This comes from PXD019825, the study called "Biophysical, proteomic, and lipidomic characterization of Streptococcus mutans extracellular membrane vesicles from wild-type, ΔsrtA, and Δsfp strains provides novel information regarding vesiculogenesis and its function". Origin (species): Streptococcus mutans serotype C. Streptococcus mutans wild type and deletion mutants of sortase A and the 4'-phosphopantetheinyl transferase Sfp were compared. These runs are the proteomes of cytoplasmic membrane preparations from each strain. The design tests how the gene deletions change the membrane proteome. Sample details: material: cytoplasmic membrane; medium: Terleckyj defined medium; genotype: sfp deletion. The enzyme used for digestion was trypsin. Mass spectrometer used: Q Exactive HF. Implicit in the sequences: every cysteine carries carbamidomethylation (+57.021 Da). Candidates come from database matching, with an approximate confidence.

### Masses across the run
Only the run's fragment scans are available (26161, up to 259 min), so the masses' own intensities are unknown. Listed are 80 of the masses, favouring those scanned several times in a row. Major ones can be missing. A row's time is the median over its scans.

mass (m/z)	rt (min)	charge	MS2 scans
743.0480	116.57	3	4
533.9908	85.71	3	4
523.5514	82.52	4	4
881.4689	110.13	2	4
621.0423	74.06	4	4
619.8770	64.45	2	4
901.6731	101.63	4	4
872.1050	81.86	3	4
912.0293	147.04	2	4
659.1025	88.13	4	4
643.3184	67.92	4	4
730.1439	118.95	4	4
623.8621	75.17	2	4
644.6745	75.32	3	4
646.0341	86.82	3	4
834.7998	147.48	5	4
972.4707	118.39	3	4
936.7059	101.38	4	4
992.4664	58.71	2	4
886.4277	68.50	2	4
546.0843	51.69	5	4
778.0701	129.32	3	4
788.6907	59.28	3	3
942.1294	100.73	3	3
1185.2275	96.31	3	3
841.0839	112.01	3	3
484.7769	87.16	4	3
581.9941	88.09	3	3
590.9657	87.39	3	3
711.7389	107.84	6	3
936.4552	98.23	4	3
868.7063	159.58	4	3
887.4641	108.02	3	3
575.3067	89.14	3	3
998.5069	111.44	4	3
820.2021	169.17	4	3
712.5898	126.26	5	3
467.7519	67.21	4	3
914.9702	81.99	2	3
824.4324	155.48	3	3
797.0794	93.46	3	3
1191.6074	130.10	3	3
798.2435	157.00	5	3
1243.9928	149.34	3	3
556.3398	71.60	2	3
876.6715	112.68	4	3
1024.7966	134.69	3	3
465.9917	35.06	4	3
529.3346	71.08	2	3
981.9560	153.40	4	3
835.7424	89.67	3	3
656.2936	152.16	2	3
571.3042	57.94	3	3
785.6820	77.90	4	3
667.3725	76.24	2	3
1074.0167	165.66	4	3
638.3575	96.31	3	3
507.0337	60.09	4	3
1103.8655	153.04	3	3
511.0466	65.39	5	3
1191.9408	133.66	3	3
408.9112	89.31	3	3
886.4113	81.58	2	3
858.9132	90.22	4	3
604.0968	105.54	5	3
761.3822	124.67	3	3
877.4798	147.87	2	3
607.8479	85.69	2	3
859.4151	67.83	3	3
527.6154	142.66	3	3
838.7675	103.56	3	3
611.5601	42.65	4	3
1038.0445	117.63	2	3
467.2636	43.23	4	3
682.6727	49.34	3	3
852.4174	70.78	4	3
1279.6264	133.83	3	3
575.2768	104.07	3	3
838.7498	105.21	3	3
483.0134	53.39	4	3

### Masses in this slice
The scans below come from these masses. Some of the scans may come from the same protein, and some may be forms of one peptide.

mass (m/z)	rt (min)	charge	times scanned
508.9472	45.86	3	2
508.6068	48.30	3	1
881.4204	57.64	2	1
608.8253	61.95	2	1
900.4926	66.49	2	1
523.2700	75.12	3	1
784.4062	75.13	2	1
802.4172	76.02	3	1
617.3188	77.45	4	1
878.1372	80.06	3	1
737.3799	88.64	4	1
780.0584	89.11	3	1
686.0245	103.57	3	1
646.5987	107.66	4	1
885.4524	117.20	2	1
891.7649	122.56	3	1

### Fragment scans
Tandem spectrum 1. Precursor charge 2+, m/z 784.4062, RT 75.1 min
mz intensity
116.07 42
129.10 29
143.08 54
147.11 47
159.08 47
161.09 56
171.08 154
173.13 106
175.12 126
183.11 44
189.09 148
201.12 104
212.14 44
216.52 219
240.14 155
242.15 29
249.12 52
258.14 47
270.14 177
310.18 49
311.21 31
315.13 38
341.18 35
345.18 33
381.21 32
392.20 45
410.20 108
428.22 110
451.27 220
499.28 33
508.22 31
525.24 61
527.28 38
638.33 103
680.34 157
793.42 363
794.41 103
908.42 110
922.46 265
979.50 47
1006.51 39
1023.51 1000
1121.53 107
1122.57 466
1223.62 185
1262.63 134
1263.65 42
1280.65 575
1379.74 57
What it could be:
#1 STVGTVTEINDYLR: 90%
From: UvrABC system protein A (uvrA, P72481)
Ion assignments:
- 159.08: int GT
- 161.09: a2
- 171.08: b2-18
- 173.13: int TV-28
- 175.12: y1
- 183.11: int TV-18
- 189.09: b2
- 201.12: int TV
- 240.14: int TVG-18
- 258.14: int TVG
- 270.14: b3-18
- 345.18: b4
- 428.22: b5-18
- 451.27: y3
- 527.28: b6-18
- 680.34: y5
- 793.42: y6
- 922.46: y7
- 1023.51: y8
- 1122.57: y9
- 1223.62: y10
- 1262.63: y11-18
- 1280.65: y11
- 1379.74: y12

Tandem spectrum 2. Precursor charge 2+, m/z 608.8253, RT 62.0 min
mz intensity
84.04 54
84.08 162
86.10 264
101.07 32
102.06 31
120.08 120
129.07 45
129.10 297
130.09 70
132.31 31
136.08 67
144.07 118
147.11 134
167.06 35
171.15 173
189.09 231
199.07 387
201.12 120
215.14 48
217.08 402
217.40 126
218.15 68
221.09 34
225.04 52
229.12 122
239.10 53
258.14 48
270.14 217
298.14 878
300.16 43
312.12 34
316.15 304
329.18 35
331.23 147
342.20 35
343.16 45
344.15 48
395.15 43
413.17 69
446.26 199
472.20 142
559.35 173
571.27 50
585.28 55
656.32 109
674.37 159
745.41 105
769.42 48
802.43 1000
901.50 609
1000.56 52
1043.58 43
What it could be:
#1 DTVVGADIDLAK: 99%
From: Amino acid transporter, amino acid-binding protein (SMU_817, Q8DUS9)
Ion assignments:
- 84.08: imm(K-17)
- 86.10: imm(L/I)
- 101.07: int GA-28
- 129.07: int GA
- 129.10: y1-18
- 130.09: y1-17
- 147.11: y1
- 189.09: a2
- 199.07: b2-18
- 201.12: y2-17
- 217.08: b2
- 218.15: y2
- 229.12: int DI
- 298.14: b3-18
- 300.16: int ADI
- 316.15: b3
- 331.23: y3
- 342.20: int IDL
- 343.16: int VGAD
- 344.15: int DID
- 446.26: y4
- 559.35: y5
- 674.37: y6
- 745.41: y7
- 802.43: y8
- 901.50: y9
- 1000.56: y10

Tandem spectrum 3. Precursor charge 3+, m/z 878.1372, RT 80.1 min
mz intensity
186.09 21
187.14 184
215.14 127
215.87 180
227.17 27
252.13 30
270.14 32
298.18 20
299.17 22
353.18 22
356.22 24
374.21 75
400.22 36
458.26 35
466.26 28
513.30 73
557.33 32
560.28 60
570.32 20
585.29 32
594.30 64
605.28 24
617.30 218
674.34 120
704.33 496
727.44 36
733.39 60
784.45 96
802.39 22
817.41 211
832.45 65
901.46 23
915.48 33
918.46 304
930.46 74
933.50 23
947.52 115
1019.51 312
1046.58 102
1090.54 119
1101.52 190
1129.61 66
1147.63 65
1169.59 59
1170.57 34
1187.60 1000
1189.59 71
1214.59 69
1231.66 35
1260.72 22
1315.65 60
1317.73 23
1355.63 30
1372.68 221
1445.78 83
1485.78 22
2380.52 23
What it could be:
#1 TIKDVGLGYVTLGQPATTLSGGEAQR: 99%
From: UvrABC system protein A (uvrA, P72481)
Ion assignments:
- 186.09: int GQ
- 187.14: a2
- 215.14: b2
- 252.13: y4^2+
- 270.14: int PAT
- 299.17: int LGQ
- 374.21: y3
- 400.22: int KDVG
- 458.26: b4
- 557.33: b5
- 560.28: y5
- 585.29: y12-18^2+
- 594.30: y12^2+
- 617.30: y6
- 704.33: y7
- 727.44: b7
- 784.45: b8
- 817.41: y8
- 918.46: y9
- 947.52: b9
- 1019.51: y10
- 1046.58: b10
- 1090.54: y11
- 1129.61: b11-18
- 1147.63: b11
- 1169.59: y12-18
- 1170.57: y12-17
- 1187.60: y12
- 1260.72: b12
- 1315.65: y13
- 1317.73: b13
- 1372.68: y14
- 1445.78: b14
- 1485.78: y15
Another precursor seems to contribute: ILEWLGNGAQPSDTVR/2 at m/z 878.45, with b2 227.17, b3 356.22, y6 674.34, y9 930.46, y11 1101.52

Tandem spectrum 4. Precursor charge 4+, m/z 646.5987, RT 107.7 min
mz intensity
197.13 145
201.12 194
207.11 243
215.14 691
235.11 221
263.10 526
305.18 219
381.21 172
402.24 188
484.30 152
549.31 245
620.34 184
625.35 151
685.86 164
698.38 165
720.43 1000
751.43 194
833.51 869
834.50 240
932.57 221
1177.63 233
What it could be:
#1 ELGVKLELSSMSFDNVLSSLKTGK selected as M+1: 60%
#2 another sequence or form: 40%
From: Amino acid transporter, amino acid-binding protein (SMU_817, Q8DUS9), if the peptide is right
Ion assignments:
- 201.12: int LS
- 207.11: int SF-28
- 215.14: a2
- 235.11: int SF
- 263.10: int FD
- 305.18: y3
- 381.21: b4-18
- 698.38: y13^2+
- 720.43: y7
- 751.43: b7-18
- 833.51: y8
- 932.57: y9

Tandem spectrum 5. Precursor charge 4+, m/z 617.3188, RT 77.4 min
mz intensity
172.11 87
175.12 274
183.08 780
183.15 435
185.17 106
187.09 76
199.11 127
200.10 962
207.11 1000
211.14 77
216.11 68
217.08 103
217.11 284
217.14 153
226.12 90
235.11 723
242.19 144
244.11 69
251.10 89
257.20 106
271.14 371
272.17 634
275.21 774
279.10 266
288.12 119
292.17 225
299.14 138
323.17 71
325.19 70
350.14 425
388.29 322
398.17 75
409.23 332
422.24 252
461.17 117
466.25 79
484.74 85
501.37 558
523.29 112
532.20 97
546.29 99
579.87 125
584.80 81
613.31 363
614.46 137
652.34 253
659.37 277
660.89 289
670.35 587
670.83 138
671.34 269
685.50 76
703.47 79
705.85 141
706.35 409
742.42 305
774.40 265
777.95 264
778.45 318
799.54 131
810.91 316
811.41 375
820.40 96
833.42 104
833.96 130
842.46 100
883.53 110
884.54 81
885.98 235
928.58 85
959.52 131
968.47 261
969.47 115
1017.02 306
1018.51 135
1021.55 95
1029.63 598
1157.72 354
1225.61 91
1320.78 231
What it could be:
#1 AQAYDFSEAYYKTENAILIKK: 99%
From: Amino acid transporter, amino acid-binding protein (SMU_817, Q8DUS9)
Ion assignments:
- 172.11: a2
- 183.08: b2-17
- 200.10: b2
- 257.20: y2-18
- 271.14: b3
- 275.21: y2
- 288.12: int SEA
- 350.14: int AYD
- 388.29: y3
- 501.37: y4
- 532.20: b5-17
- 614.46: y5
- 660.89: y11^2+
- 685.50: y6
- 742.42: y12^2+
- 777.95: y13^2+
- 778.45: y13^2+ iso1
- 799.54: y7
- 833.96: y14-17^2+
- 842.46: y14^2+
- 885.98: y15^2+
- 928.58: y8
- 959.52: y16^2+
- 1017.02: y17^2+
- 1029.63: y9
- 1157.72: y10
- 1320.78: y11

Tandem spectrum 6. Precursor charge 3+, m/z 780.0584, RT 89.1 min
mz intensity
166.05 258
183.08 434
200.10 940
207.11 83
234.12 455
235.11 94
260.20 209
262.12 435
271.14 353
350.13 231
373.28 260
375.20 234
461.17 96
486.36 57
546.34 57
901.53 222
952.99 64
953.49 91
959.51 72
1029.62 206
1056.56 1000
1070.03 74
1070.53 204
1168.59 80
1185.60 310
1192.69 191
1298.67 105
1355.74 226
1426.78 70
Against scan 5, the neutral mass is about 128.09 Da lighter. Recurring here: scan 5's b2 and b3. Moved by the same mass: that scan's y3 to 260.20 (y2 here), y4 to 373.28 (y3 here), y5 to 486.36 (y4 here), y9 to 901.53 (y8 here), y10 to 1029.62 (y9 here).
What it could be:
#1 AQAYDFSEAYYKTENAILIK: 99%
From: Amino acid transporter, amino acid-binding protein (SMU_817, Q8DUS9)
Ion assignments:
- 183.08: b2-17
- 200.10: b2
- 207.11: int AY-28
- 235.11: int AY
- 260.20: y2
- 271.14: b3
- 350.13: int AYD
- 373.28: y3
- 486.36: y4
- 901.53: y8
- 952.99: y16^2+
- 953.49: y16^2+ iso1
- 1029.62: y9
- 1070.03: y18^2+
- 1192.69: y10
- 1355.74: y11
- 1426.78: y12

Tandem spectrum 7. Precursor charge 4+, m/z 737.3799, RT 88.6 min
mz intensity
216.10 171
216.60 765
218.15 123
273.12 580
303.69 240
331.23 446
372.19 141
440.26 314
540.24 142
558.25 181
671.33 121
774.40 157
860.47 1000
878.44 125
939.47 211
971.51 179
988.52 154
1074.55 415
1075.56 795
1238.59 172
What it could be:
#1 SGQVDAIDLEKPVAEGYVSQN[+0.9840]SDLVLAK: 80%
#2 another sequence or form: 20%
From: Amino acid transporter, amino acid-binding protein (SMU_817, Q8DUS9), if the peptide is right
Ion assignments:
- 216.10: int SQ
- 218.15: y2
- 273.12: b3
- 331.23: y3
- 372.19: b4
- 540.24: b6-18
- 558.25: b6
- 671.33: b7
- 860.47: y8
- 971.51: y9-17
- 988.52: y9
- 1075.56: y10

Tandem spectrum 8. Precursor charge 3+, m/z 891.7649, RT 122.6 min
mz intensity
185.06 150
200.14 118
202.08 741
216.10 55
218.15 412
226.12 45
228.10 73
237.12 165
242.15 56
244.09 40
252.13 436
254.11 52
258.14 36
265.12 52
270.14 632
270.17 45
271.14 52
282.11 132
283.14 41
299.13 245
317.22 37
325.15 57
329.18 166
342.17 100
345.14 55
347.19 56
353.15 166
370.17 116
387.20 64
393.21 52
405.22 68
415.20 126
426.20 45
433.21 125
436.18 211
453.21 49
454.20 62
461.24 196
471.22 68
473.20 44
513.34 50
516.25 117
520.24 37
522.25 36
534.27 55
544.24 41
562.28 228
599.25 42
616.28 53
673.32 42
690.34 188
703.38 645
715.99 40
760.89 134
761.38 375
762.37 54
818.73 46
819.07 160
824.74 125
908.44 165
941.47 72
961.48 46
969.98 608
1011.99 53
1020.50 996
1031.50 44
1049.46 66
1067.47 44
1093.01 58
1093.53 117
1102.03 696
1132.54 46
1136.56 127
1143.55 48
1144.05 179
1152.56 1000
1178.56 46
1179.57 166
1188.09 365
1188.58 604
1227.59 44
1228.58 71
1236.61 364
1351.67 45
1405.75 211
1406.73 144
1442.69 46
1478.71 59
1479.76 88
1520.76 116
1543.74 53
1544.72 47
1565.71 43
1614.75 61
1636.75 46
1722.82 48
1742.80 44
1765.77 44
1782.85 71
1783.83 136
What it could be:
#1 SNPATYTGVFDDIRDLFAQTNEAK: 99%
From: UvrABC system protein A (uvrA, P72481)
Ion assignments:
- 185.06: b2-17
- 200.14: y2-18
- 202.08: b2
- 216.10: int TN
- 218.15: y2
- 237.12: int TY-28
- 244.09: int NE
- 252.13: int PAT-18
- 258.14: int TGV
- 265.12: int TY
- 270.14: int PAT
- 271.14: a3
- 282.11: b3-17
- 283.14: int NPA
- 299.13: b3
- 329.18: y3-18
- 342.17: a4
- 345.14: int TNE
- 347.19: y3
- 353.15: b4-17
- 370.17: b4
- 433.21: int PATY
- 453.21: b5-18
- 454.20: b5-17
- 461.24: y4
- 471.22: b5
- 473.20: int QTNE
- 562.28: y5
- 616.28: b6-18
- 673.32: y6-17
- 690.34: y6
- 703.38: y12^2+
- 760.89: y13^2+
- 761.38: y7
- 824.74: y22^3+
- 908.44: y8
- 941.47: y16^2+
- 961.48: y17-17^2+
- 969.98: y17^2+
- 1011.99: y18-17^2+
- 1020.50: y18^2+
- 1093.53: y19-17^2+
- 1102.03: y19^2+
- 1136.56: y10
- 1143.55: y20-18^2+
- 1144.05: y20-17^2+
- 1152.56: y20^2+
- 1179.57: y21-17^2+
- 1188.09: y21^2+
- 1188.58: y21^2+ iso1
- 1227.59: y22-18^2+
- 1228.58: b22^2+
- 1236.61: y22^2+
- 1405.75: y12
- 1520.76: y13
- 1782.85: y15

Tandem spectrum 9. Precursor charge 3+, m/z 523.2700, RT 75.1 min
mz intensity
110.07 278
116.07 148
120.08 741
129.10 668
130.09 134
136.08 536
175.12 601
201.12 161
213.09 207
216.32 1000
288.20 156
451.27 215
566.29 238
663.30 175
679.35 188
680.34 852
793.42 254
The same neutral mass as scan 1, at another charge and at about the same time. Shared peaks include that scan's y1, y3, y5 and y6.
What it could be:
#1 STVGTVTEINDYLR: 90%
From: UvrABC system protein A (uvrA, P72481)
Ion assignments:
- 136.08: imm(Y)
- 175.12: y1
- 201.12: int TV
- 288.20: y2
- 451.27: y3
- 566.29: y4
- 663.30: y5-17
- 680.34: y5
- 793.42: y6

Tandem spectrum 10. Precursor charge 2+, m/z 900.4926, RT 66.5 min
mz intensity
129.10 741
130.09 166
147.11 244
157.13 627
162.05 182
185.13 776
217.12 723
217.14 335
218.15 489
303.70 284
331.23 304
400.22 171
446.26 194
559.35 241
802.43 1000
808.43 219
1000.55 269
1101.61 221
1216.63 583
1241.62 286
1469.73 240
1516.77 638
Relative to scan 2, this peptide measures about 583.33 Da heavier. Shared peaks include that scan's y1, y2, y3, y4, y5, y8 and y10.
What it could be:
#1 ALVN[+0.9840]GKDTVVGADIDLAK: 98%
From: Amino acid transporter, amino acid-binding protein (SMU_817, Q8DUS9)
Ion assignments:
- 129.10: y1-18
- 130.09: y1-17
- 147.11: y1
- 157.13: a2
- 185.13: b2
- 218.15: y2
- 331.23: y3
- 400.22: int VN[+0.9840]GK
- 446.26: y4
- 559.35: y5
- 802.43: y8
- 808.43: y16^2+
- 1000.55: y10
- 1101.61: y11
- 1216.63: y12
- 1241.62: b13
- 1469.73: b15
- 1516.77: y15

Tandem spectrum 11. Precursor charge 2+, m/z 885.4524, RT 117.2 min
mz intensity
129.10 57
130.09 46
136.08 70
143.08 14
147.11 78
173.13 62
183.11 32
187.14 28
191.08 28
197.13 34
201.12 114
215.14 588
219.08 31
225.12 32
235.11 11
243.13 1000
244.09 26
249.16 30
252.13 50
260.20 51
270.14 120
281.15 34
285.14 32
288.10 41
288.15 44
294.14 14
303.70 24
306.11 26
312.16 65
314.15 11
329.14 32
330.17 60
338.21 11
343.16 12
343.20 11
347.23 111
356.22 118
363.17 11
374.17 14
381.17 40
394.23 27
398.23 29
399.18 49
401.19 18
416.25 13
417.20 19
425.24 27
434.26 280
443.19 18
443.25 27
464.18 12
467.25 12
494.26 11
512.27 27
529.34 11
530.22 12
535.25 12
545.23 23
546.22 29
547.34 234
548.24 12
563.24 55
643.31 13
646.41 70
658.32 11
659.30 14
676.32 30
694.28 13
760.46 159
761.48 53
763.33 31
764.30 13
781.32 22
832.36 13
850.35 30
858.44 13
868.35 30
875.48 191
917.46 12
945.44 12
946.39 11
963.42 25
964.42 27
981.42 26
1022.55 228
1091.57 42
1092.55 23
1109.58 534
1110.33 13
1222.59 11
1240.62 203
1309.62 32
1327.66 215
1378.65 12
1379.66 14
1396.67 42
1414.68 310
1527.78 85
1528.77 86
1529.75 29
What it could be:
#1 LELSSMSFDNVLSSLK: 99%
From: Amino acid transporter, amino acid-binding protein (SMU_817, Q8DUS9)
Ion assignments:
- 129.10: y1-18
- 130.09: y1-17
- 147.11: y1
- 173.13: int LS-28
- 183.11: int LS-18
- 191.08: int SM-28
- 201.12: int LS
- 215.14: a2
- 219.08: int SM
- 225.12: b2-18
- 235.11: int SF
- 243.13: b2
- 260.20: y2
- 270.14: int LSS-18
- 288.10: int SSM-18
- 288.15: int LSS
- 306.11: int SSM
- 312.16: int ELS-18
- 329.14: int DNV
- 330.17: int ELS
- 338.21: b3-18
- 347.23: y3
- 356.22: b3
- 416.25: y4-18
- 417.20: int ELSS
- 425.24: b4-18
- 434.26: y4
- 443.25: b4
- 464.18: int SFDN
- 512.27: b5-18
- 529.34: y5-18
- 547.34: y5
- 643.31: b6-18
- 646.41: y6
- 760.46: y7
- 875.48: y8
- 1022.55: y9
- 1091.57: y10-18
- 1092.55: y10-17
- 1109.58: y10
- 1240.62: y11
- 1327.66: y12
- 1396.67: y13-18
- 1414.68: y13
- 1527.78: y14
- 1528.77: y14 iso1

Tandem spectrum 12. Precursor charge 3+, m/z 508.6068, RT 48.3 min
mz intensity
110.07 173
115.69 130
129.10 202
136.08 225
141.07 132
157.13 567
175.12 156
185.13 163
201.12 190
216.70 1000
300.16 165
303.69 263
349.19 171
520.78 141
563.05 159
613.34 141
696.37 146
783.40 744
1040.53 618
What it could be:
#1 ADIAISGLSYTKER: 90%
From: Amino acid transporter, amino acid-binding protein (SMU_817, Q8DUS9)
Ion assignments:
- 136.08: imm(Y)
- 157.13: int IA-28
- 175.12: y1
- 185.13: int IA
- 201.12: int IS
- 300.16: b3
- 520.78: y9^2+
- 696.37: y5
- 783.40: y6
- 1040.53: y9

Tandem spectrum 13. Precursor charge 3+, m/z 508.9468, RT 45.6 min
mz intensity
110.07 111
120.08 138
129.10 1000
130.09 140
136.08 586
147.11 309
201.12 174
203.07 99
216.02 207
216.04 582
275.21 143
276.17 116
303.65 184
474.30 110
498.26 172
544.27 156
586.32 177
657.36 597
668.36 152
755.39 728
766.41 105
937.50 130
What it could be:
#1 TGKADIAISGLSYTK: 90%
From: Amino acid transporter, amino acid-binding protein (SMU_817, Q8DUS9)
Ion assignments:
- 129.10: y1-18
- 130.09: y1-17
- 136.08: imm(Y)
- 147.11: y1
- 201.12: int IS
- 498.26: y4
- 586.32: b6
- 657.36: b7
- 668.36: y6
- 755.39: y7

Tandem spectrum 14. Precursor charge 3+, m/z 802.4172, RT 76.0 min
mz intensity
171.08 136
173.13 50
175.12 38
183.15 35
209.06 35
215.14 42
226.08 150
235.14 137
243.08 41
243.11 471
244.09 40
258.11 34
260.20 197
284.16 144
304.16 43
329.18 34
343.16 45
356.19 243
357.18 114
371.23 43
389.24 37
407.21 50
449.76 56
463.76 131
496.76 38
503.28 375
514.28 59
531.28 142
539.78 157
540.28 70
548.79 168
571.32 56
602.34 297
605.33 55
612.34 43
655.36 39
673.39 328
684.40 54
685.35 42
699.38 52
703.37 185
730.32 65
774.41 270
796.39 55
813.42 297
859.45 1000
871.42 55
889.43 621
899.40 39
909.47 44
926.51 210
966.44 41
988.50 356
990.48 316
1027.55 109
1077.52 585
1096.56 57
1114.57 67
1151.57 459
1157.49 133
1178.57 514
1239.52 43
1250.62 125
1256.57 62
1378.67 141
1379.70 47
What it could be:
#1 NQLKQSNITSLTSMGEAVNELK: 99%
From: Amino acid transporter, amino acid-binding protein (SMU_817, Q8DUS9)
Ion assignments:
- 215.14: int IT
- 226.08: b2-17
- 243.11: b2
- 244.09: int NE
- 258.11: int GEA
- 260.20: y2
- 329.18: int NIT
- 343.16: int VNE
- 356.19: b3
- 371.23: y3-18
- 389.24: y3
- 407.21: b7^2+
- 463.76: b8^2+
- 503.28: y4
- 514.28: b9^2+
- 548.79: b10-18^2+
- 602.34: y5
- 605.33: b11-18^2+
- 612.34: b5
- 673.39: y6
- 699.38: b6
- 796.39: b7-17
- 813.42: b7
- 859.45: y8
- 909.47: b8-17
- 926.51: b8
- 990.48: y9
- 1027.55: b9
- 1077.52: y10
- 1096.56: b10-18
- 1114.57: b10
- 1178.57: y11
- 1378.67: y13
Another precursor seems to contribute: SGNPSMGVGAGNGAVYVDATANLER/3 at m/z 803.05, with y1 175.12, y2 304.16, y6 703.37, y7 774.41, y8 889.43, y9 988.50, y10 1151.57, b14 1157.49, b15 1256.57

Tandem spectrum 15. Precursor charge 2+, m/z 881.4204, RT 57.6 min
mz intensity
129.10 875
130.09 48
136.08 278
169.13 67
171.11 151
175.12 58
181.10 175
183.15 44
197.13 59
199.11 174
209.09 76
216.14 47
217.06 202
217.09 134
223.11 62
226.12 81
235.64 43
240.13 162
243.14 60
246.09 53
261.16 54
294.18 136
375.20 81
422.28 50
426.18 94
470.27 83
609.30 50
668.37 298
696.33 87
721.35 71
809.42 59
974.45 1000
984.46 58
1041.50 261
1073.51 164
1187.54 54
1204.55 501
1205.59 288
What it could be:
#1 SDLNKYTMISSFNNK: 90%
From: Amino acid transporter, amino acid-binding protein (SMU_817, Q8DUS9)
Ion assignments:
- 129.10: y1-18
- 130.09: y1-17
- 136.08: imm(Y)
- 243.14: y2-18
- 261.16: y2
- 375.20: y3
- 609.30: y5
- 696.33: y6
- 721.35: b6
- 809.42: y7
- 1041.50: y9
- 1187.54: y10-17
- 1204.55: y10

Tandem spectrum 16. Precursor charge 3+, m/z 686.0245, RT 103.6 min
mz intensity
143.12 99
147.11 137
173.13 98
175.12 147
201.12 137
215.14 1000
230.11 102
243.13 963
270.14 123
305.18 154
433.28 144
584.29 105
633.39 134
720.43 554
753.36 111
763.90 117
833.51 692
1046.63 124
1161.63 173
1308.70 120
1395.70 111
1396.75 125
Relative to scan 11, the neutral mass is about 286.16 Da heavier. The peaks in common include scan 11's b2 and y1. Shifted by that mass: that scan's y3 to 633.39 (y6 here), y4 to 720.43 (y7 here), y5 to 833.51 (y8 here), y7 to 1046.63 (y10 here), y8 to 1161.63 (y11 here).
What it could be:
#1 LELSSMSFDNVLSSLKTGK: 99%
From: Amino acid transporter, amino acid-binding protein (SMU_817, Q8DUS9)
Ion assignments:
- 147.11: y1
- 173.13: int LS-28
- 201.12: int LS
- 215.14: a2
- 243.13: b2
- 305.18: y3
- 433.28: y4
- 633.39: y6
- 720.43: y7
- 763.90: y14^2+
- 833.51: y8
- 1046.63: y10
- 1161.63: y11
- 1308.70: y12

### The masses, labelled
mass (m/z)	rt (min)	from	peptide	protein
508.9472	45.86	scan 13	TGKADIAISGLSYTK	Amino acid transporter, amino acid-binding protein (Q8DUS9)
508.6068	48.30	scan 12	ADIAISGLSYTKER	Amino acid transporter, amino acid-binding protein (Q8DUS9)
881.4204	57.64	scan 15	SDLNKYTMISSFNNK	Amino acid transporter, amino acid-binding protein (Q8DUS9)
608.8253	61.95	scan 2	DTVVGADIDLAK	Amino acid transporter, amino acid-binding protein (Q8DUS9)
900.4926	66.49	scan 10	ALVN[+0.9840]GKDTVVGADIDLAK	Amino acid transporter, amino acid-binding protein (Q8DUS9)
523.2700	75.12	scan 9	STVGTVTEINDYLR	uvrA
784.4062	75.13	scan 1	STVGTVTEINDYLR	uvrA
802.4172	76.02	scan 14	NQLKQSNITSLTSMGEAVNELK	Amino acid transporter, amino acid-binding protein (Q8DUS9)
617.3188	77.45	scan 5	AQAYDFSEAYYKTENAILIKK	Amino acid transporter, amino acid-binding protein (Q8DUS9)
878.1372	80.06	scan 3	TIKDVGLGYVTLGQPATTLSGGEAQR	uvrA
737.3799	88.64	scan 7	SGQVDAIDLEKPVAEGYVSQN[+0.9840]SDLVLAK (uncertain)	Amino acid transporter, amino acid-binding protein (Q8DUS9), if the peptide is right
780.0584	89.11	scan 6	AQAYDFSEAYYKTENAILIK	Amino acid transporter, amino acid-binding protein (Q8DUS9)
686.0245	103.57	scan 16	LELSSMSFDNVLSSLKTGK	Amino acid transporter, amino acid-binding protein (Q8DUS9)
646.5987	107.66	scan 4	ELGVKLELSSMSFDNVLSSLKTGK selected as M+1 (uncertain)	Amino acid transporter, amino acid-binding protein (Q8DUS9), if the peptide is right
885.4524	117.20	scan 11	LELSSMSFDNVLSSLK	Amino acid transporter, amino acid-binding protein (Q8DUS9)
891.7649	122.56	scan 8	SNPATYTGVFDDIRDLFAQTNEAK	uvrA

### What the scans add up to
- Scans 1, 3, 8 and 9: 3 peptides of UvrABC system protein A (uvrA, P72481). These scans cover residues 97-110, 699-722 and 812-837 of its 943 residues.
- Scans 2, 5, 6, 10, 11, 12, 13, 14, 15 and 16: 10 peptides of Amino acid transporter, amino acid-binding protein (SMU_817, Q8DUS9). These scans cover residues 55-72, 82-150 and 167-188 of its 271 residues. Scans 4 and 7 may belong here too.